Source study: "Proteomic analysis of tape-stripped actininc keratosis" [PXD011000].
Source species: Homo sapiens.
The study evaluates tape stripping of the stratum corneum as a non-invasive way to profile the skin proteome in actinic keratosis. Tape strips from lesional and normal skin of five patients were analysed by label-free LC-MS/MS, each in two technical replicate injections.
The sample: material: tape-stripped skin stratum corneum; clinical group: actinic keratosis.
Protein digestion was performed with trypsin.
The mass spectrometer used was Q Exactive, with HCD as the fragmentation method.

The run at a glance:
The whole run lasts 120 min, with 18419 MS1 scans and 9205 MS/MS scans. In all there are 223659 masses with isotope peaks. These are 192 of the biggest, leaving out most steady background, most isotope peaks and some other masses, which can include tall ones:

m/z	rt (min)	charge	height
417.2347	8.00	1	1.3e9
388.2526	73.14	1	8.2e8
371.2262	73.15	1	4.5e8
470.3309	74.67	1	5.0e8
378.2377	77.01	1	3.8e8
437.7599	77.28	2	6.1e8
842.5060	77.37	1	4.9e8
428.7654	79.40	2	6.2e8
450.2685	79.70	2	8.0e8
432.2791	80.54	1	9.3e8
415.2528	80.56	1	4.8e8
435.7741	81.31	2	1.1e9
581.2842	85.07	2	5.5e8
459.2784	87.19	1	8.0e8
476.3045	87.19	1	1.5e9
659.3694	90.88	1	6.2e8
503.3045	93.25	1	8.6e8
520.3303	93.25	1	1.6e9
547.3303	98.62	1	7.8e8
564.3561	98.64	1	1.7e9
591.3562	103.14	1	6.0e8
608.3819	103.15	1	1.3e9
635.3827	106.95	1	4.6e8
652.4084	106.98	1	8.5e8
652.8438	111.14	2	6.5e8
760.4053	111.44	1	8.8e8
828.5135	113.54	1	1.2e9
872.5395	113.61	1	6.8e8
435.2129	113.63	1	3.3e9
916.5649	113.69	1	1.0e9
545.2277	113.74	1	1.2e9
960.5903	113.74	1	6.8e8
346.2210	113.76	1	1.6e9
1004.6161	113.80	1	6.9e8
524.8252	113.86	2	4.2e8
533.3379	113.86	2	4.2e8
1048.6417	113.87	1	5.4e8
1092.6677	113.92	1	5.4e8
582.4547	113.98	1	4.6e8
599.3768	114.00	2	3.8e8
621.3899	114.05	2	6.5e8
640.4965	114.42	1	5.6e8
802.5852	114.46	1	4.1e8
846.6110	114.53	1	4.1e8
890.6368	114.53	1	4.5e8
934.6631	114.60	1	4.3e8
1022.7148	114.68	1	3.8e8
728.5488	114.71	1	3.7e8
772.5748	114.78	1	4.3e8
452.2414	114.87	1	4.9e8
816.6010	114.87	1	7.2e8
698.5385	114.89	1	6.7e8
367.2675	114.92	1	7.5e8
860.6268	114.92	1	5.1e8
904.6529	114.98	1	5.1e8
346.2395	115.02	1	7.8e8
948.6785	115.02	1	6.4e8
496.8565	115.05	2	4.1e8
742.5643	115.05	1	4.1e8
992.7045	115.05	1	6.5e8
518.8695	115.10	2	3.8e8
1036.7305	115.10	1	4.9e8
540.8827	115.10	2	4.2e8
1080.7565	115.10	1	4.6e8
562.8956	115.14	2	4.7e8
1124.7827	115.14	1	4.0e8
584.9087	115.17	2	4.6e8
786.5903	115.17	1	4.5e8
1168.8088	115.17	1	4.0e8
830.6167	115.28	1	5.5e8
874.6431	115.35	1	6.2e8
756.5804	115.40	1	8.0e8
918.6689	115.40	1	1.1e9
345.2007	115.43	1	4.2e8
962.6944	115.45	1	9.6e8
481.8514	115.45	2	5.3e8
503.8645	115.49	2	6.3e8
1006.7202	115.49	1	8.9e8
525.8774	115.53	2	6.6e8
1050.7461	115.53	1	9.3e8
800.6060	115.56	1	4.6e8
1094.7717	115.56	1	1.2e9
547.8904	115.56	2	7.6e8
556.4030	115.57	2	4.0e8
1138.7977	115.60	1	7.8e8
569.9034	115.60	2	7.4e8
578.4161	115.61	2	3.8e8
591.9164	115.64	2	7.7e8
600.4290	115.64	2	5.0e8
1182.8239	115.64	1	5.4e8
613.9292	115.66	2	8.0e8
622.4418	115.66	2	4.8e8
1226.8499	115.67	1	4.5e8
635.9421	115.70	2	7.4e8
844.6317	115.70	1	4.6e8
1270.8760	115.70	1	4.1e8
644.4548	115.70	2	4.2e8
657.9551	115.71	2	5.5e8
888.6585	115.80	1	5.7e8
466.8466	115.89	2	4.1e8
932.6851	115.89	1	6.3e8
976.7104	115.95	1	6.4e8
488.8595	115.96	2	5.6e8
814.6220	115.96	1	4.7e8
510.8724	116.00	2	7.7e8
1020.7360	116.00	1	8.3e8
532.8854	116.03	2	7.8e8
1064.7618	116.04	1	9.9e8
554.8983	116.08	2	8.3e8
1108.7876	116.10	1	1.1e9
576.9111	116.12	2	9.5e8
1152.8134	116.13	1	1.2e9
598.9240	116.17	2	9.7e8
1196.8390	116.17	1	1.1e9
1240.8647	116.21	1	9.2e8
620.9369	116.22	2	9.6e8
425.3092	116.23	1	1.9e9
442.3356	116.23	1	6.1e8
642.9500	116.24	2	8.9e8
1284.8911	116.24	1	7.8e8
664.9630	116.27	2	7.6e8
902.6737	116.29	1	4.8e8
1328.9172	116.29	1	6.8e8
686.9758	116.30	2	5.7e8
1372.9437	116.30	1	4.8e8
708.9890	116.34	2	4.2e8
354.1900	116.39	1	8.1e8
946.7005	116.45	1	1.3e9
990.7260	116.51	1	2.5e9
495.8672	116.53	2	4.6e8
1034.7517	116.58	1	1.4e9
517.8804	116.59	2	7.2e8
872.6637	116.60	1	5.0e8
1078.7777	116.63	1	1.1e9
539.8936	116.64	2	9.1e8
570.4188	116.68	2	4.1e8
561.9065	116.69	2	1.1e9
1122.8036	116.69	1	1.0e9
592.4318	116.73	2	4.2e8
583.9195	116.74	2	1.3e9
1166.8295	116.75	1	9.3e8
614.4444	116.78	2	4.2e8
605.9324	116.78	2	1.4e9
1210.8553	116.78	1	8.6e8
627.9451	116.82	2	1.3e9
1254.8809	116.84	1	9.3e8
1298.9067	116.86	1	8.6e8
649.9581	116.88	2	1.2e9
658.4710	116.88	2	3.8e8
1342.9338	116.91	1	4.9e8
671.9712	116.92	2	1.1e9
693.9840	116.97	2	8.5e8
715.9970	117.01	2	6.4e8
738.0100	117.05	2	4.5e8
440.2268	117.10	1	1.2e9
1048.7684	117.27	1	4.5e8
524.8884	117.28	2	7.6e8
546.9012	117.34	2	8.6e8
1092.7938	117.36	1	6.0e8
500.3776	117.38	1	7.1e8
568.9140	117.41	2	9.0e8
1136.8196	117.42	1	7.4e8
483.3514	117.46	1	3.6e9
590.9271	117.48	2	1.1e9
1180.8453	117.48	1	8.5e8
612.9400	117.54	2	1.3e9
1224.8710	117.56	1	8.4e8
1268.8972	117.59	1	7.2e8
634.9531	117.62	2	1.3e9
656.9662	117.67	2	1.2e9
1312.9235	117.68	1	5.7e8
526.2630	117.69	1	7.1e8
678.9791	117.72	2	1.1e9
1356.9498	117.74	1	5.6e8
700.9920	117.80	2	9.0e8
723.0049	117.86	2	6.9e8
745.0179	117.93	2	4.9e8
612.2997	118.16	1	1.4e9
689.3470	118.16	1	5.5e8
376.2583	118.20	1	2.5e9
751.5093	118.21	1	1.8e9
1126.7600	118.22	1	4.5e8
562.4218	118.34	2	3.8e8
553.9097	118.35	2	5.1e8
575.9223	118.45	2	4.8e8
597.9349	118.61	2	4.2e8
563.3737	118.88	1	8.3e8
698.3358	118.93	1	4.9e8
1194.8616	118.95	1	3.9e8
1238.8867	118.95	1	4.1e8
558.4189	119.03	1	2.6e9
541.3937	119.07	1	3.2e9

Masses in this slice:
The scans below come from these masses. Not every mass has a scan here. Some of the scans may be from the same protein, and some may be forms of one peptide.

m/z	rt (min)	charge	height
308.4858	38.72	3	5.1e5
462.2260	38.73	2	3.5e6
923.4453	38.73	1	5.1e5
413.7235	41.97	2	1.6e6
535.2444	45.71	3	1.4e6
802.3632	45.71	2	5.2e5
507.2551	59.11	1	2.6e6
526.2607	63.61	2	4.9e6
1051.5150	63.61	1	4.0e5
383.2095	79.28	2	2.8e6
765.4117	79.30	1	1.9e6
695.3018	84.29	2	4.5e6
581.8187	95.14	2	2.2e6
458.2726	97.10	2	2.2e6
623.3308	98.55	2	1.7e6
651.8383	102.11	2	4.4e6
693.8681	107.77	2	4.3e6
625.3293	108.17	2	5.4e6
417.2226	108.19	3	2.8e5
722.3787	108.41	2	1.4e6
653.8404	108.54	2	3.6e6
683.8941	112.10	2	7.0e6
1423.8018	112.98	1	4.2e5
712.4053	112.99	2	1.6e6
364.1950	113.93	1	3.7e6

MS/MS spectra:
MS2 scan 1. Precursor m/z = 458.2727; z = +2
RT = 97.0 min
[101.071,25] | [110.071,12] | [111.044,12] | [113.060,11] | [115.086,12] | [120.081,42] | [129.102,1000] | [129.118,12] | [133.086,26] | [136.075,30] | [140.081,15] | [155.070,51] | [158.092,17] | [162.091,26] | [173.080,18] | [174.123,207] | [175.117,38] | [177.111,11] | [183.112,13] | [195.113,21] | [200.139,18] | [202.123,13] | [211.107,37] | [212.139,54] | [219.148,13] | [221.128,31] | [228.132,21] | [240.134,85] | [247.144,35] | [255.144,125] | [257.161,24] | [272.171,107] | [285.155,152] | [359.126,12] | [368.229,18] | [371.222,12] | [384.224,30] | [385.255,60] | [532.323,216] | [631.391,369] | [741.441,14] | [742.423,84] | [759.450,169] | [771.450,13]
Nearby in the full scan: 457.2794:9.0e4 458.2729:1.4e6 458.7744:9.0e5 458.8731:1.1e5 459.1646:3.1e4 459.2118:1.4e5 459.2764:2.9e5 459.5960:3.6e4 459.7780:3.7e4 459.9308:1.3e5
Plausible peptides:
#1 [Carbamidomethyl]-VQVFLPR (0.90)
Peak assignments:
ion	m/z
imm(Q)	101.071
imm(F)	120.081
a1	129.102
y1-NH3	158.092
y1	175.117
internal QV-CO	200.139
internal VF-CO	219.148
internal QV	228.132
internal VF	247.144
y2-NH3	255.144
a2	257.161
y2	272.171
b2	285.155
y3-NH3	368.229
b3	384.224
y3	385.255
y4	532.323
y5	631.391
y6-NH3	742.423
y6	759.450

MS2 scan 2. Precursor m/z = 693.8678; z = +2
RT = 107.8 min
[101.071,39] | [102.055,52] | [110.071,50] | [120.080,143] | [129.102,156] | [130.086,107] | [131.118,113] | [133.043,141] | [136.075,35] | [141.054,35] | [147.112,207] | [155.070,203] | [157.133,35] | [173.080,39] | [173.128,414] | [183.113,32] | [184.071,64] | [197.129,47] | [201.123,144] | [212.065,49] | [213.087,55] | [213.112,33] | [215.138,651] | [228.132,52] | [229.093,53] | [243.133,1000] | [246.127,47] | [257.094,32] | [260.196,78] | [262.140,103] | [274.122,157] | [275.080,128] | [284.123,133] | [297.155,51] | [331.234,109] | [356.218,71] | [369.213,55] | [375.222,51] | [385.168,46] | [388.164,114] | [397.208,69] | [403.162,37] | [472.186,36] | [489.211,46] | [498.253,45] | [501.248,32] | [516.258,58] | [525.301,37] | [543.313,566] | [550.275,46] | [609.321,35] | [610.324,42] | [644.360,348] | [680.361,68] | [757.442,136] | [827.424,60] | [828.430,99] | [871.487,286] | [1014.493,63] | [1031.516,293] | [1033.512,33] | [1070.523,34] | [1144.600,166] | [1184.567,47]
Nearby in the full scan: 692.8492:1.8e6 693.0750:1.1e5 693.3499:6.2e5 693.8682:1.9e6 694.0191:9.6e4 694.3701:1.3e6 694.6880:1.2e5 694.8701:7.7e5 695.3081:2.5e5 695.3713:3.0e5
Plausible peptides:
#1 LEIC[Carbamidomethyl]NLTPDALK (0.99)
Peak assignments:
ion	m/z
imm(E)	102.055
y1-H2O	129.102
y1-NH3	130.086
imm(C(cam))	133.043
y1	147.112
internal PD	213.087
a2	215.138
internal NL	228.132
b2	243.133
internal IC[Carbamidomethyl]-CO	246.127
y2	260.196
internal IC[Carbamidomethyl]	274.122
internal C[Carbamidomethyl]N	275.080
internal PDA	284.123
y3	331.234
b3	356.218
internal TPDA	385.168
internal IC[Carbamidomethyl]N	388.164
internal PDAL	397.208
internal EIC[Carbamidomethyl]	403.162
internal C[Carbamidomethyl]NLT	489.211
internal IC[Carbamidomethyl]NL	501.248
y5-H2O	525.301
y5	543.313
y6	644.360
y7	757.442
y8	871.487
y9-NH3	1014.493
y9	1031.516
y10	1144.600
Probably co-isolated: SLNNQFASFIDK (2+), giving b2 201.123, y2 262.140, y3 375.222, y5 609.321, y6 680.361, y7 827.424

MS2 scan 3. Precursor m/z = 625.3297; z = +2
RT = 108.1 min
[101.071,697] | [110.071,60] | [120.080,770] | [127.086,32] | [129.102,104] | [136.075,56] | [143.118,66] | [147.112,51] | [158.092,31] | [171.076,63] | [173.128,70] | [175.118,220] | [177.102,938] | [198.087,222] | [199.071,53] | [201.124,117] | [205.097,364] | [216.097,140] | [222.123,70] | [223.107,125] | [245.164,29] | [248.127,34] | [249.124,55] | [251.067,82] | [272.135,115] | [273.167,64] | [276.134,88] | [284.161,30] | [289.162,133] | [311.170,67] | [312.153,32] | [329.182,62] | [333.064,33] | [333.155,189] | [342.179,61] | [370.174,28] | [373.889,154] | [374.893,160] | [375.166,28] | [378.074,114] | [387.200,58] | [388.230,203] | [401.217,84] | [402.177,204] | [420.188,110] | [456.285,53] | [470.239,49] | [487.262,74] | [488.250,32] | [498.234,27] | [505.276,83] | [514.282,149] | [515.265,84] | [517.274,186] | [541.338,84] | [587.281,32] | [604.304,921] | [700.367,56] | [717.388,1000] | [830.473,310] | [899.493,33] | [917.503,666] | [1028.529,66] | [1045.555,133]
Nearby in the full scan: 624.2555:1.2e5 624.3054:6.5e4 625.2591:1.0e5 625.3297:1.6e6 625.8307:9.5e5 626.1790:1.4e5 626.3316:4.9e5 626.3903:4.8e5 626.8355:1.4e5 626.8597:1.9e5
Plausible peptides:
#1 GFQSLLSEVNR (0.99)
Peak assignments:
ion	m/z
imm(Q)	101.071
imm(F)	120.080
y1-NH3	158.092
internal SL-CO	173.128
y1	175.118
a2	177.102
internal QS-H2O	198.087
internal SL	201.124
b2	205.097
internal QS	216.097
y2-NH3	272.135
internal FQ	276.134
y2	289.162
internal QSL-H2O	311.170
internal QSL	329.182
b3	333.155
y3	388.230
b4-H2O	402.177
b4	420.188
y9-H2O++	514.282
b5-H2O	515.265
y4	517.274
y5-NH3	587.281
y5	604.304
y6-NH3	700.367
y6	717.388
y7	830.473
y8-H2O	899.493
y8	917.503
y9-NH3	1028.529
y9	1045.555

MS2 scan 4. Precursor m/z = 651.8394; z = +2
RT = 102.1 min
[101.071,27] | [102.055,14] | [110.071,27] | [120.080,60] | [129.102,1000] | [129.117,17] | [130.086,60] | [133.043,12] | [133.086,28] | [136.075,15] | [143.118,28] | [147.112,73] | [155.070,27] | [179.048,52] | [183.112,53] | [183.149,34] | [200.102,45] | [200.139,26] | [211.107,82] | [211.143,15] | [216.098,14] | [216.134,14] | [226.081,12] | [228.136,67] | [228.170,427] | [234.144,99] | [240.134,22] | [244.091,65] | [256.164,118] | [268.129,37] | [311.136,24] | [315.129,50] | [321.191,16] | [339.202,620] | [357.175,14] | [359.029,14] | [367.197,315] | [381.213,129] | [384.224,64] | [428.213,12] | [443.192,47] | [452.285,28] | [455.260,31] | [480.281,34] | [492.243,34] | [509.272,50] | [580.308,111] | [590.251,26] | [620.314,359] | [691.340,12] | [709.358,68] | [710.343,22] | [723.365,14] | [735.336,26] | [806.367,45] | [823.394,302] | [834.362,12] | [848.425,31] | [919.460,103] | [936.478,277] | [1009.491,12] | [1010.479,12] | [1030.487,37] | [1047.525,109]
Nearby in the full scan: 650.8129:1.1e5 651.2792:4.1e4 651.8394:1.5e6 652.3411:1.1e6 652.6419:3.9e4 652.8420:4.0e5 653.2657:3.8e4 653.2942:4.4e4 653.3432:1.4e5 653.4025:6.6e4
Plausible peptides:
#1 [Carbamidomethyl]-VVQALDPFNSR (0.45)
Peak assignments:
ion	m/z
imm(Q)	101.071
imm(F)	120.080
a1	129.102
internal QA	200.102
internal VQ-CO	200.139
internal VQ	228.136
a2	228.170
b2	256.164
b3-NH3	367.197
b3	384.224
internal QALD	428.213
b4	455.260
y5	620.314
y6	735.336
y7	848.425
y8	919.460
y9-NH3	1030.487
y9	1047.525

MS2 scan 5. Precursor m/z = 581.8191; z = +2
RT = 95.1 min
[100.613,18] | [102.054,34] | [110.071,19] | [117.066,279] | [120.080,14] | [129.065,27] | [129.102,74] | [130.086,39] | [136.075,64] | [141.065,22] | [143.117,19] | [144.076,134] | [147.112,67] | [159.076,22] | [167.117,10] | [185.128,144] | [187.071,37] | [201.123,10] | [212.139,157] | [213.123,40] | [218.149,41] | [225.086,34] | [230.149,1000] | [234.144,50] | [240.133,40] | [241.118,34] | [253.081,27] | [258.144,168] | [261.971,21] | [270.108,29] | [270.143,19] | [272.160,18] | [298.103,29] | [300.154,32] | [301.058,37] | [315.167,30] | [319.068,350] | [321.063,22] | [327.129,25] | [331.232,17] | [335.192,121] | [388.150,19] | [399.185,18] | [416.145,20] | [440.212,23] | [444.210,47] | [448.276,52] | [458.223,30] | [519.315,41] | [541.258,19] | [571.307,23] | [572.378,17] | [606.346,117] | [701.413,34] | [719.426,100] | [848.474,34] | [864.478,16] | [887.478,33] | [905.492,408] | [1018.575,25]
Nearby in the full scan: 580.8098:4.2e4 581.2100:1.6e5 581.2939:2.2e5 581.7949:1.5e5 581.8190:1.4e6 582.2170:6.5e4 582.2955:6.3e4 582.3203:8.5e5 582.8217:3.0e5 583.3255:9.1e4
Plausible peptides:
#1 [Carbamidomethyl]-SLGEISALTSK (0.80)
Peak assignments:
ion	m/z
imm(E)	102.054
a1	117.066
y1-H2O	129.102
y1-NH3	130.086
internal SA-H2O	141.065
y1	147.112
internal SA	159.076
internal AL	185.128
internal GE	187.071
internal IS	201.123
a2	230.149
y2	234.144
b2-H2O	240.133
b2	258.144
internal ISA	272.160
internal LGE	300.154
b3	315.167
y3	335.192
b4	444.210
y4	448.276
y5	519.315
y6	606.346
y7-H2O	701.413
y7	719.426
y8	848.474
y9-H2O	887.478
y9	905.492
y10	1018.575

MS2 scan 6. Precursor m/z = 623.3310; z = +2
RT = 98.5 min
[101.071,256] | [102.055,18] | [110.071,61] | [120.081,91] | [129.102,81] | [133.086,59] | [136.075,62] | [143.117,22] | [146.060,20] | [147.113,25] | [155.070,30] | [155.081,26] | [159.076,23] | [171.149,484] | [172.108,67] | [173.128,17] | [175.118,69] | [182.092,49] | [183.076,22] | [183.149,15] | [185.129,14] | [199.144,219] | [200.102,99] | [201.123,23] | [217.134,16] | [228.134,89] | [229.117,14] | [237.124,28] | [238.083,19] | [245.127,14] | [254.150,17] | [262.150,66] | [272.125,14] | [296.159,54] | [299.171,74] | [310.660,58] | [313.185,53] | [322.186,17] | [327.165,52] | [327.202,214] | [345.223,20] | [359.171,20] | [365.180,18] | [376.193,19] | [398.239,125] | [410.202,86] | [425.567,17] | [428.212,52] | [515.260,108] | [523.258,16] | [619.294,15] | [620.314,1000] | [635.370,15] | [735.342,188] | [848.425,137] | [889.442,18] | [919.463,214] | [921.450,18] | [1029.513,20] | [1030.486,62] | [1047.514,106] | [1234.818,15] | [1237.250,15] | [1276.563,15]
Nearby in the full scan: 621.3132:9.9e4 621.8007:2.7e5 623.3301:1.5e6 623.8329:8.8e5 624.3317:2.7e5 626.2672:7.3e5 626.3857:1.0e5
Plausible peptides:
#1 VVQALDPFNSR (0.99)
Peak assignments:
ion	m/z
imm(Q)	101.071
imm(F)	120.081
a2	171.149
internal QA-CO	172.108
y1	175.118
internal AL	185.129
b2	199.144
internal QA	200.102
internal LD-CO	201.123
internal VQ	228.134
internal LD	229.117
y2-NH3	245.127
y2	262.150
internal VQA	299.171
y5++	310.660
internal QAL	313.185
b3	327.202
y3-NH3	359.171
y3	376.193
b4	398.239
internal QALD	428.212
y9-H2O++	515.260
y4	523.258
y5	620.314
y6	735.342
y7	848.425
y8	919.463
y9-H2O	1029.513
y9-NH3	1030.486
y9	1047.514

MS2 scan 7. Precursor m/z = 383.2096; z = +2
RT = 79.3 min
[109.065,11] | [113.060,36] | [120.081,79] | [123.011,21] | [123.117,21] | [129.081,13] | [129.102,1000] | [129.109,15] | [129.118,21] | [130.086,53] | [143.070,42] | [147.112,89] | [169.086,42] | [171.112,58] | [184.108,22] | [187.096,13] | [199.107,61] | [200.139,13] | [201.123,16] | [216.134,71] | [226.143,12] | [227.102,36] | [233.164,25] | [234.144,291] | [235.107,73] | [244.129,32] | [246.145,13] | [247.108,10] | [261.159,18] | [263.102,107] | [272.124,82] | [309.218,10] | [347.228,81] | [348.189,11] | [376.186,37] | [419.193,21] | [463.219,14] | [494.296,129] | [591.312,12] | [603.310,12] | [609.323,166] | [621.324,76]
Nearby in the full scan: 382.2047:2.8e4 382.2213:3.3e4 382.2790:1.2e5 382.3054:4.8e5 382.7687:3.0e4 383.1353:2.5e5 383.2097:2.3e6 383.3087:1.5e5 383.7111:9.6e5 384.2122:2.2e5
Plausible peptides:
#1 DGVFLSK (0.95)
Peak assignments:
ion	m/z
imm(F)	120.081
y1-H2O	129.102
y1-NH3	130.086
y1	147.112
y2-H2O	216.134
y2	234.144
a3	244.129
b3	272.124
y3	347.228
internal FLS	348.189
b4	419.193
y4	494.296

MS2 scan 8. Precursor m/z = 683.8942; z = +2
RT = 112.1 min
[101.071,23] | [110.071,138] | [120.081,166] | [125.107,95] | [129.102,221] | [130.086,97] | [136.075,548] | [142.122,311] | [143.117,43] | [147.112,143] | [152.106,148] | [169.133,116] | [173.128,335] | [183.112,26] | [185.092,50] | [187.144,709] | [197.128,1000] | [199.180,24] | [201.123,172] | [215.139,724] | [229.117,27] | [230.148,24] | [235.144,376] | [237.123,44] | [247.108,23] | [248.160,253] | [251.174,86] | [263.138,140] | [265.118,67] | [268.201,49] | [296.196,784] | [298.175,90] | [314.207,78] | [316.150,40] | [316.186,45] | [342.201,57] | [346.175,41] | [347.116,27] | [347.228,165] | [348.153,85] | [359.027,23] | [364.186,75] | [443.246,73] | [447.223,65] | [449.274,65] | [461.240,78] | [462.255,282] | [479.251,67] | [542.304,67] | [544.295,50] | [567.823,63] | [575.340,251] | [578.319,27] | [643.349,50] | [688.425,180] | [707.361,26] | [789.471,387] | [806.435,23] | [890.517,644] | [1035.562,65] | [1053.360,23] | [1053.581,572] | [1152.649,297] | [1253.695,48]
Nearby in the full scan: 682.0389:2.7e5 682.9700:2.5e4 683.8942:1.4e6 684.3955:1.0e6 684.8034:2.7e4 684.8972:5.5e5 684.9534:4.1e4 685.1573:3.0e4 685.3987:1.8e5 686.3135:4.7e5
Plausible peptides:
#1 LTVYTTLIDVTK (0.99)
Peak assignments:
ion	m/z
y1-H2O	129.102
y1-NH3	130.086
imm(Y)	136.075
y1	147.112
internal TV-CO	173.128
internal TV-H2O	183.112
a2	187.144
b2-H2O	197.128
internal TV	201.123
b2	215.139
internal ID	229.117
y2-H2O	230.148
internal VY-CO	235.144
internal YT-CO	237.123
internal YT-H2O	247.108
y2	248.160
internal VY	263.138
internal YT	265.118
b3-H2O	296.196
internal TTL-H2O	298.175
b3	314.207
internal DVT	316.150
internal TTL	316.186
internal LID	342.201
internal TVY-H2O	346.175
y3	347.228
internal TVY	364.186
internal TLID	443.246
y4	462.255
internal YTTL	479.251
y10-H2O++	567.823
y5	575.340
b5	578.319
y6	688.425
y7	789.471
y8	890.517
y9-H2O	1035.562
y9	1053.581
y10	1152.649
y11	1253.695

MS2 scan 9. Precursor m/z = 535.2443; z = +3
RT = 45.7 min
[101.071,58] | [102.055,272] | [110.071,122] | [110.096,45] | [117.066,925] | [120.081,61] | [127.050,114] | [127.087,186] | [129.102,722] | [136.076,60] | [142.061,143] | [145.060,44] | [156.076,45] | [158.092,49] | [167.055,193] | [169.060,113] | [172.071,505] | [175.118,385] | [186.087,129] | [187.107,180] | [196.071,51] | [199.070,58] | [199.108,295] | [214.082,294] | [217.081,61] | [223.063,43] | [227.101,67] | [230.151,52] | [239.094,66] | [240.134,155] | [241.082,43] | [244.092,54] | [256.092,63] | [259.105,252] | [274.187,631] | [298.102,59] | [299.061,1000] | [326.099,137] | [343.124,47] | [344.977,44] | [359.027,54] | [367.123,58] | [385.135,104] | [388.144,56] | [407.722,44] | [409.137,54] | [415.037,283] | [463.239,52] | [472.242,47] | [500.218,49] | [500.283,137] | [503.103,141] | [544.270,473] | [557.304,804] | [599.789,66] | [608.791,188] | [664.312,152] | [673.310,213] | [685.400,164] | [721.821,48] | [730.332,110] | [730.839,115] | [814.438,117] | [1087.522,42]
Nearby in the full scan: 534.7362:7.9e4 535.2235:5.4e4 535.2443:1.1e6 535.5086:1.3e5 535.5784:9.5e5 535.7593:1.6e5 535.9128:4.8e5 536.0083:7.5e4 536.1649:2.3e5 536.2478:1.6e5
Plausible peptides:
#1 [Carbamidomethyl]-SNEEGSEEKGPEVR (0.85)
Peak assignments:
ion	m/z
imm(E)	102.055
a1	117.066
b1	145.060
y1-NH3	158.092
y1	175.118
internal SE-H2O	199.070
internal PE-CO	199.108
internal SE	217.081
internal PE	227.101
internal NE	244.092
b2	259.105
y2	274.187
b3	388.144
y7++	407.722
y8-H2O++	463.239
y8++	472.242
y4	500.283
y10++	544.270
y5	557.304
y11-H2O++	599.789
y11++	608.791
y12-H2O++	664.312
y12++	673.310
y6	685.400
y13-NH3++	721.821
y13++	730.332
y13++ 13C	730.839
y7	814.438
y10	1087.522

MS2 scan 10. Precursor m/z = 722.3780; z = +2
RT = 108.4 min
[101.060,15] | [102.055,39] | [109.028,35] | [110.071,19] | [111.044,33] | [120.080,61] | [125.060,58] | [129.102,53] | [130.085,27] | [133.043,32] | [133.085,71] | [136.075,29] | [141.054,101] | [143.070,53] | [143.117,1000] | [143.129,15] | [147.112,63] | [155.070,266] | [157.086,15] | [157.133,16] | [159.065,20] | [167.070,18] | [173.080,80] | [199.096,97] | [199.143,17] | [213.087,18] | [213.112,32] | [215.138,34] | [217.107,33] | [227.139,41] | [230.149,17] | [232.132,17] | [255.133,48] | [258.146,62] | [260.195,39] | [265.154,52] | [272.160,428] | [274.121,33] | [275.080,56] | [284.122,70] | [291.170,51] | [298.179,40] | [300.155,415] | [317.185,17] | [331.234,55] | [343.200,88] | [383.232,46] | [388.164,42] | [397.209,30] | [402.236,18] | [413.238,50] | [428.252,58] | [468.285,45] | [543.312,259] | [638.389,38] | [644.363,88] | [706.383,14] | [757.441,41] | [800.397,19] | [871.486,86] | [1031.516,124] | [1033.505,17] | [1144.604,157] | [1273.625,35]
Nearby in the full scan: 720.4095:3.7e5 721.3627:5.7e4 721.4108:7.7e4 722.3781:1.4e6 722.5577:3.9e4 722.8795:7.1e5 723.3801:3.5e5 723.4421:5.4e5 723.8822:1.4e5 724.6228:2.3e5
Against scan 2, the neutral mass is about 57.02 Da heavier. Recurring here: scan 2's y2, y3, y5, y6, y7, y8, y9 and y10. Shifted by that mass: scan 2's b2 to 300.155, b3 to 413.238.
Plausible peptides:
#1 [Carbamidomethyl]-LEIC[Carbamidomethyl]NLTPDALK (0.85)
Peak assignments:
ion	m/z
imm(E)	102.055
y1-H2O	129.102
y1-NH3	130.085
imm(C(cam))	133.043
a1	143.117
y1	147.112
internal PD	213.087
internal LT	215.138
y2	260.195
a2	272.160
internal IC[Carbamidomethyl]	274.121
internal C[Carbamidomethyl]N	275.080
internal PDA	284.122
b2	300.155
y3	331.234
internal IC[Carbamidomethyl]N	388.164
internal PDAL	397.209
b3	413.238
y4-H2O	428.252
y5	543.312
y6	644.363
y7	757.441
b6	800.397
y8	871.486
y9	1031.516
y10	1144.604
y11	1273.625

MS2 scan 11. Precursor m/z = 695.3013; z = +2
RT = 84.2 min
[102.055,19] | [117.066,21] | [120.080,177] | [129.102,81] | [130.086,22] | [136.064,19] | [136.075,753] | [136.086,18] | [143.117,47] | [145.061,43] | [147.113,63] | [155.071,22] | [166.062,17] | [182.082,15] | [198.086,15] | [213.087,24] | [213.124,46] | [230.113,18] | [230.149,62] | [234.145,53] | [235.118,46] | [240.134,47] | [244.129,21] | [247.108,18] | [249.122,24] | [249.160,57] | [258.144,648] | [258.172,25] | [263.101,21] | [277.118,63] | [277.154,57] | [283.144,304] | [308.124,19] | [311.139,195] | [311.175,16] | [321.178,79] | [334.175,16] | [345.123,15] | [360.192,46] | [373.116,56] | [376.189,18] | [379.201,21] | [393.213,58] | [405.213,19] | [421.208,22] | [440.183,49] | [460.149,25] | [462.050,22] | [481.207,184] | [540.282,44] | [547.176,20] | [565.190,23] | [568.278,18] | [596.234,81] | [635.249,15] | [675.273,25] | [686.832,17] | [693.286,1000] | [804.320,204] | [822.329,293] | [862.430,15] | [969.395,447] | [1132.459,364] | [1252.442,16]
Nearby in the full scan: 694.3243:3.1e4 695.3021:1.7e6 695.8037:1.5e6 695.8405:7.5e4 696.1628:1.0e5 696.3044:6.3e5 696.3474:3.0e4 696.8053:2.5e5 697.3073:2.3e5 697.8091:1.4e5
Plausible peptides:
#1 SGIYFEPDC[Carbamidomethyl]SSK (0.99)
Peak assignments:
ion	m/z
imm(E)	102.055
a2	117.066
imm(F)	120.080
y1-H2O	129.102
y1-NH3	130.086
imm(Y)	136.075
b2	145.061
y1	147.113
internal PD	213.087
a3	230.149
y2	234.145
b3-H2O	240.134
internal FE-CO	249.122
internal IY-CO	249.160
b3	258.144
internal FE	277.118
internal IY	277.154
internal YF-CO	283.144
internal YF	311.139
y3	321.178
internal GIY	334.175
internal PDC[Carbamidomethyl]	373.116
a4	393.213
b4	421.208
internal YFE	440.183
internal PDC[Carbamidomethyl]S	460.149
y4	481.207
a5	540.282
b5	568.278
y5	596.234
y6-H2O	675.273
y6	693.286
y7-H2O	804.320
y7	822.329
y8	969.395
y9	1132.459

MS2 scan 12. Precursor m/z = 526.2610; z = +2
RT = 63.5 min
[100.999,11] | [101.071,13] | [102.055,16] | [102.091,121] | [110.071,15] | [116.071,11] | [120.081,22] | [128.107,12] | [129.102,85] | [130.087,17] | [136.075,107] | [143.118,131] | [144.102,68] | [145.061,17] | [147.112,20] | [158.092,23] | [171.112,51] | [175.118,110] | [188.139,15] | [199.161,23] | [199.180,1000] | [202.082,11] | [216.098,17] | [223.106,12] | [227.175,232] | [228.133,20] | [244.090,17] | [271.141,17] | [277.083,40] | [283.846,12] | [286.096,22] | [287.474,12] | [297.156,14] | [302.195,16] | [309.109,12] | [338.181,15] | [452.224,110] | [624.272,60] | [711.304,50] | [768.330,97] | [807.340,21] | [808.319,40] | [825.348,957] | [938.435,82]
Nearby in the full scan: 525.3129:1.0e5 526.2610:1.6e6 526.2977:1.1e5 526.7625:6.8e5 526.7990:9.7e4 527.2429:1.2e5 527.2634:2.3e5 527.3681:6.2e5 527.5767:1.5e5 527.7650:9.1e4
Plausible peptides:
#1 LLGGSGDNYR (0.99)
Peak assignments:
ion	m/z
imm(Y)	136.075
internal LG-CO	143.118
internal GS	145.061
y1-NH3	158.092
internal LG	171.112
y1	175.118
a2	199.180
internal GGS	202.082
b2	227.175
internal LGG	228.133
y2	338.181
y3	452.224
y5	624.272
y6	711.304
y7	768.330
y8-H2O	807.340
y8-NH3	808.319
y8	825.348
y9	938.435

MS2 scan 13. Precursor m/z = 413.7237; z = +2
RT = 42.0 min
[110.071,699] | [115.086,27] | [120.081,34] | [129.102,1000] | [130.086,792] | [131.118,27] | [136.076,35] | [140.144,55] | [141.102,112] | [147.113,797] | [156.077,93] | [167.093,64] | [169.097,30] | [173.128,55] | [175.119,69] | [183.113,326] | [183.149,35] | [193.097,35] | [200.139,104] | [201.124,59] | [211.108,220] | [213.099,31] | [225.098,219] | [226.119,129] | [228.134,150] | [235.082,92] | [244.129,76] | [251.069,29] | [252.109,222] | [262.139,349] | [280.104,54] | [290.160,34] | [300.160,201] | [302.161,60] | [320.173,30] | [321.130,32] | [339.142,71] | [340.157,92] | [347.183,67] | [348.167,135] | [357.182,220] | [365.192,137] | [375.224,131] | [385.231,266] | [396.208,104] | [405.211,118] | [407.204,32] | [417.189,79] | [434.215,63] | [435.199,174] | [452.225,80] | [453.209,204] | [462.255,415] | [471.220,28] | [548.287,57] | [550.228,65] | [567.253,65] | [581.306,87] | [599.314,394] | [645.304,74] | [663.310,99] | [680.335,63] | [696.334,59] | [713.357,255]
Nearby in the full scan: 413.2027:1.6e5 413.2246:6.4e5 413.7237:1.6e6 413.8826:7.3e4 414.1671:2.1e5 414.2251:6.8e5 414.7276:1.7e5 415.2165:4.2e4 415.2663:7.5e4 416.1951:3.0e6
Plausible peptides:
#1 LNHSLDK (0.99)
Peak assignments:
ion	m/z
imm(H)	110.071
y1-H2O	129.102
y1-NH3	130.086
y1	147.113
internal SL-CO	173.128
internal SL-H2O	183.113
a2	200.139
internal SL	201.124
b2-NH3	211.108
internal HS	225.098
b2	228.134
y2-H2O	244.129
internal NH	252.109
y2	262.139
y5++	300.160
internal NHS-H2O	321.130
internal NHS	339.142
b3-H2O	347.183
b3-NH3	348.167
y6++	357.182
b3	365.192
y3	375.224
precursor-NH3++	405.211
b4-H2O	434.215
b4-NH3	435.199
b4	452.225
internal HSLD	453.209
y4	462.255
b5-NH3	548.287
y5-H2O	581.306
y5	599.314
b6-NH3	663.310
b6	680.335
y6-NH3	696.334
y6	713.357

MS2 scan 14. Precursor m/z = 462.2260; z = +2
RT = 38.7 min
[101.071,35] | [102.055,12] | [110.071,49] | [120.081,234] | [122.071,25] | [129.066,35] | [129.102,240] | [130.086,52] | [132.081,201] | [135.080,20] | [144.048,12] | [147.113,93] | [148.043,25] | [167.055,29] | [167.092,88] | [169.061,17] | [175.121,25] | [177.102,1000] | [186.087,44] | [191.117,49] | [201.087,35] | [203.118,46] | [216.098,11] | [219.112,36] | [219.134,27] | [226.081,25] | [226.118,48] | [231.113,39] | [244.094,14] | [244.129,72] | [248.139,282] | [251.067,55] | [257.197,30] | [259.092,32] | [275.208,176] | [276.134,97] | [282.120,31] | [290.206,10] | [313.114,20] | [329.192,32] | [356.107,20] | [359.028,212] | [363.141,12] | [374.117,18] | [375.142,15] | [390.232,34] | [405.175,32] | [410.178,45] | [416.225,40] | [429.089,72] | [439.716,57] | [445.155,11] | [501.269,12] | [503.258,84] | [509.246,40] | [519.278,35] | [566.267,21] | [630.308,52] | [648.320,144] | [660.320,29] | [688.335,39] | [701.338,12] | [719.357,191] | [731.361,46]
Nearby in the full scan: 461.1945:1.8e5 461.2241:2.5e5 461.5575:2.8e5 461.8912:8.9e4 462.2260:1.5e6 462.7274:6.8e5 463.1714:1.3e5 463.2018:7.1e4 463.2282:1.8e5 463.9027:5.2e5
Plausible peptides:
#1 [Carbamidomethyl]-FAEEDKK (0.85)
Peak assignments:
ion	m/z
imm(E)	102.055
imm(F)	120.081
y1-H2O	129.102
y1-NH3	130.086
y1	147.113
a1	177.102
internal AE	201.087
internal DK	244.129
a2	248.139
y2-H2O	257.197
internal EE	259.092
y2	275.208
b2	276.134
internal EED-H2O	356.107
internal EED	374.117
y3	390.232
b3	405.175
internal AEED	445.155
y4-H2O	501.269
y4	519.278
y5-H2O	630.308
y5	648.320
y6	719.357

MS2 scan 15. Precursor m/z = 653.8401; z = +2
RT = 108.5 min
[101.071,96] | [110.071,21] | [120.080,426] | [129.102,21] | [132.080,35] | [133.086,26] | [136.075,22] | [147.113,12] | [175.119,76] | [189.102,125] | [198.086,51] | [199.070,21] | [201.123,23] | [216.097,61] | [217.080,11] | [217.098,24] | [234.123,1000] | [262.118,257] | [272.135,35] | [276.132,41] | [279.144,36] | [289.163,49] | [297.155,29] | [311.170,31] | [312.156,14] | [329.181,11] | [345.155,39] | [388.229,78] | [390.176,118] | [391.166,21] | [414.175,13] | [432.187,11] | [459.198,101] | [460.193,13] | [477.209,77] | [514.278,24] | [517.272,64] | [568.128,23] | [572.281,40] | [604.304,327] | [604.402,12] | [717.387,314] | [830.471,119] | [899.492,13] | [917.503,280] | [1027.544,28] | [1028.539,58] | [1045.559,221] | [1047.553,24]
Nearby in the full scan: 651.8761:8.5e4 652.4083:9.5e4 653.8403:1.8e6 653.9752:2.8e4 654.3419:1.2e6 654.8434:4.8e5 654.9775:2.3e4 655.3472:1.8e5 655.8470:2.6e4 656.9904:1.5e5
Relative to scan 3, this peptide measures about 57.02 Da heavier. Shared peaks include scan 3's y2, y3, y4, y5, y6, y7, y8 and y9. Shifted by that mass: scan 3's b2 to 262.118, b3 to 390.176, b4 to 477.209.
Plausible peptides:
#1 [Carbamidomethyl]-GFQSLLSEVNR (0.65)
Peak assignments:
ion	m/z
imm(Q)	101.071
imm(F)	120.080
y1	175.119
internal QS-H2O	198.086
internal SE-H2O	199.070
internal SL	201.123
internal QS	216.097
internal SE	217.080
a2	234.123
b2	262.118
y2-NH3	272.135
internal FQ	276.132
y2	289.163
internal QSL-H2O	311.170
internal QSL	329.181
y3	388.229
b3	390.176
b4-H2O	459.198
b4	477.209
y9-H2O++	514.278
y4	517.272
b5-H2O	572.281
y5	604.304
y6	717.387
y7	830.471
y8-H2O	899.492
y8	917.503
y9-H2O	1027.544
y9-NH3	1028.539
y9	1045.559

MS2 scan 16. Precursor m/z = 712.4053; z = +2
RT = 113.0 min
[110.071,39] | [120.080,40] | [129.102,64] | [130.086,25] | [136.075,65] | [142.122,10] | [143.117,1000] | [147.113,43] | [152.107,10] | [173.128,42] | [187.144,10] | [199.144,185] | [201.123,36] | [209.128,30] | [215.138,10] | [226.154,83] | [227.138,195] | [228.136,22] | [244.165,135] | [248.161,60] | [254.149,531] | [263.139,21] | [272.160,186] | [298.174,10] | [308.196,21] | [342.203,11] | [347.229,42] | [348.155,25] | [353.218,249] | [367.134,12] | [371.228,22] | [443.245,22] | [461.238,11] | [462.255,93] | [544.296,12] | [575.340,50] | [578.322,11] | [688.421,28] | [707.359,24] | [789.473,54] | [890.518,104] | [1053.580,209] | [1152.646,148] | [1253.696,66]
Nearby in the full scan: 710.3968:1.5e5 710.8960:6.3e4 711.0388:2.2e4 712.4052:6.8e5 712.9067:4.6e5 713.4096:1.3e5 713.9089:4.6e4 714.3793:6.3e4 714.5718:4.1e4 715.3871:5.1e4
Compared with scan 8, this peptide measures about 57.02 Da heavier. Shared peaks include that scan's y4, y5, y6, y7, y8, y9, y10 and y11. Shifted by that mass: that scan's b2 to 272.160, b3 to 371.228.
Plausible peptides:
#1 [Carbamidomethyl]-LTVYTTLIDVTK (0.85)
Peak assignments:
ion	m/z
y1-H2O	129.102
y1-NH3	130.086
imm(Y)	136.075
a1	143.117
y1	147.113
internal TV-CO	173.128
internal TL-CO	187.144
internal TV	201.123
internal TL	215.138
a2	244.165
y2	248.161
b2-H2O	254.149
internal VY	263.139
b2	272.160
internal LID	342.203
y3	347.229
b3-H2O	353.218
b3	371.228
y4	462.255
y5	575.340
y6	688.421
y7	789.473
y8	890.518
y9	1053.580
y10	1152.646
y11	1253.696

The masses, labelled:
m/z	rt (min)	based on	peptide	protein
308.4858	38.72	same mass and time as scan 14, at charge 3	[Carbamidomethyl]-FAEEDKK	HSPA5
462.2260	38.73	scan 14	[Carbamidomethyl]-FAEEDKK	HSPA5
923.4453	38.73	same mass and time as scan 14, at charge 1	[Carbamidomethyl]-FAEEDKK	HSPA5
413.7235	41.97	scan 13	LNHSLDK	PLBD1
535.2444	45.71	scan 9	[Carbamidomethyl]-SNEEGSEEKGPEVR	SFN
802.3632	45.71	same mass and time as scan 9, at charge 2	[Carbamidomethyl]-SNEEGSEEKGPEVR	SFN
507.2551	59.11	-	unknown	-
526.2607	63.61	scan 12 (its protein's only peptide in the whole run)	LLGGSGDNYR	DMKN (rests on one peptide)
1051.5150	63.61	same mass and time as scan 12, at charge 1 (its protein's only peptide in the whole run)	LLGGSGDNYR	DMKN (rests on one peptide)
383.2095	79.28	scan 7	DGVFLSK	KRT78 (or a close relative)
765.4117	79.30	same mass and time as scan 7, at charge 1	DGVFLSK	KRT78 (or a close relative)
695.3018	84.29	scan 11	SGIYFEPDC[Carbamidomethyl]SSK	CTSV
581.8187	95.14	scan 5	[Carbamidomethyl]-SLGEISALTSK (uncertain)	VCL, if the peptide is right
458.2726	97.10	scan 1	[Carbamidomethyl]-VQVFLPR	SERPINB8
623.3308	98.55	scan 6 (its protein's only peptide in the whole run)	VVQALDPFNSR	POF1B (rests on one peptide)
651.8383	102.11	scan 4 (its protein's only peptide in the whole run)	[Carbamidomethyl]-VVQALDPFNSR (only a guess)	POF1B, if the peptide is right (rests on one peptide)
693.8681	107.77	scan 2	LEIC[Carbamidomethyl]NLTPDALK	CAPN1
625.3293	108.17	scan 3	GFQSLLSEVNR	SERPINB8
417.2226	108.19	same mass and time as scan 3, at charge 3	GFQSLLSEVNR	SERPINB8
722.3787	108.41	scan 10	[Carbamidomethyl]-LEIC[Carbamidomethyl]NLTPDALK	CAPN1
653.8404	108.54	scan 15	[Carbamidomethyl]-GFQSLLSEVNR (uncertain)	SERPINB8, if the peptide is right
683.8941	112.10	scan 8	LTVYTTLIDVTK	ASAH1
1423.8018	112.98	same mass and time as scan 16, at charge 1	[Carbamidomethyl]-LTVYTTLIDVTK	ASAH1
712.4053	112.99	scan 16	[Carbamidomethyl]-LTVYTTLIDVTK	ASAH1
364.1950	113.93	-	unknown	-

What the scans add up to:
- Scans 1 and 3: 2 peptides of Serpin B8 (SERPINB8, P50452). These scans cover residues 69-79 and 264-270 of its 374 residues. Scan 15 may belong here too.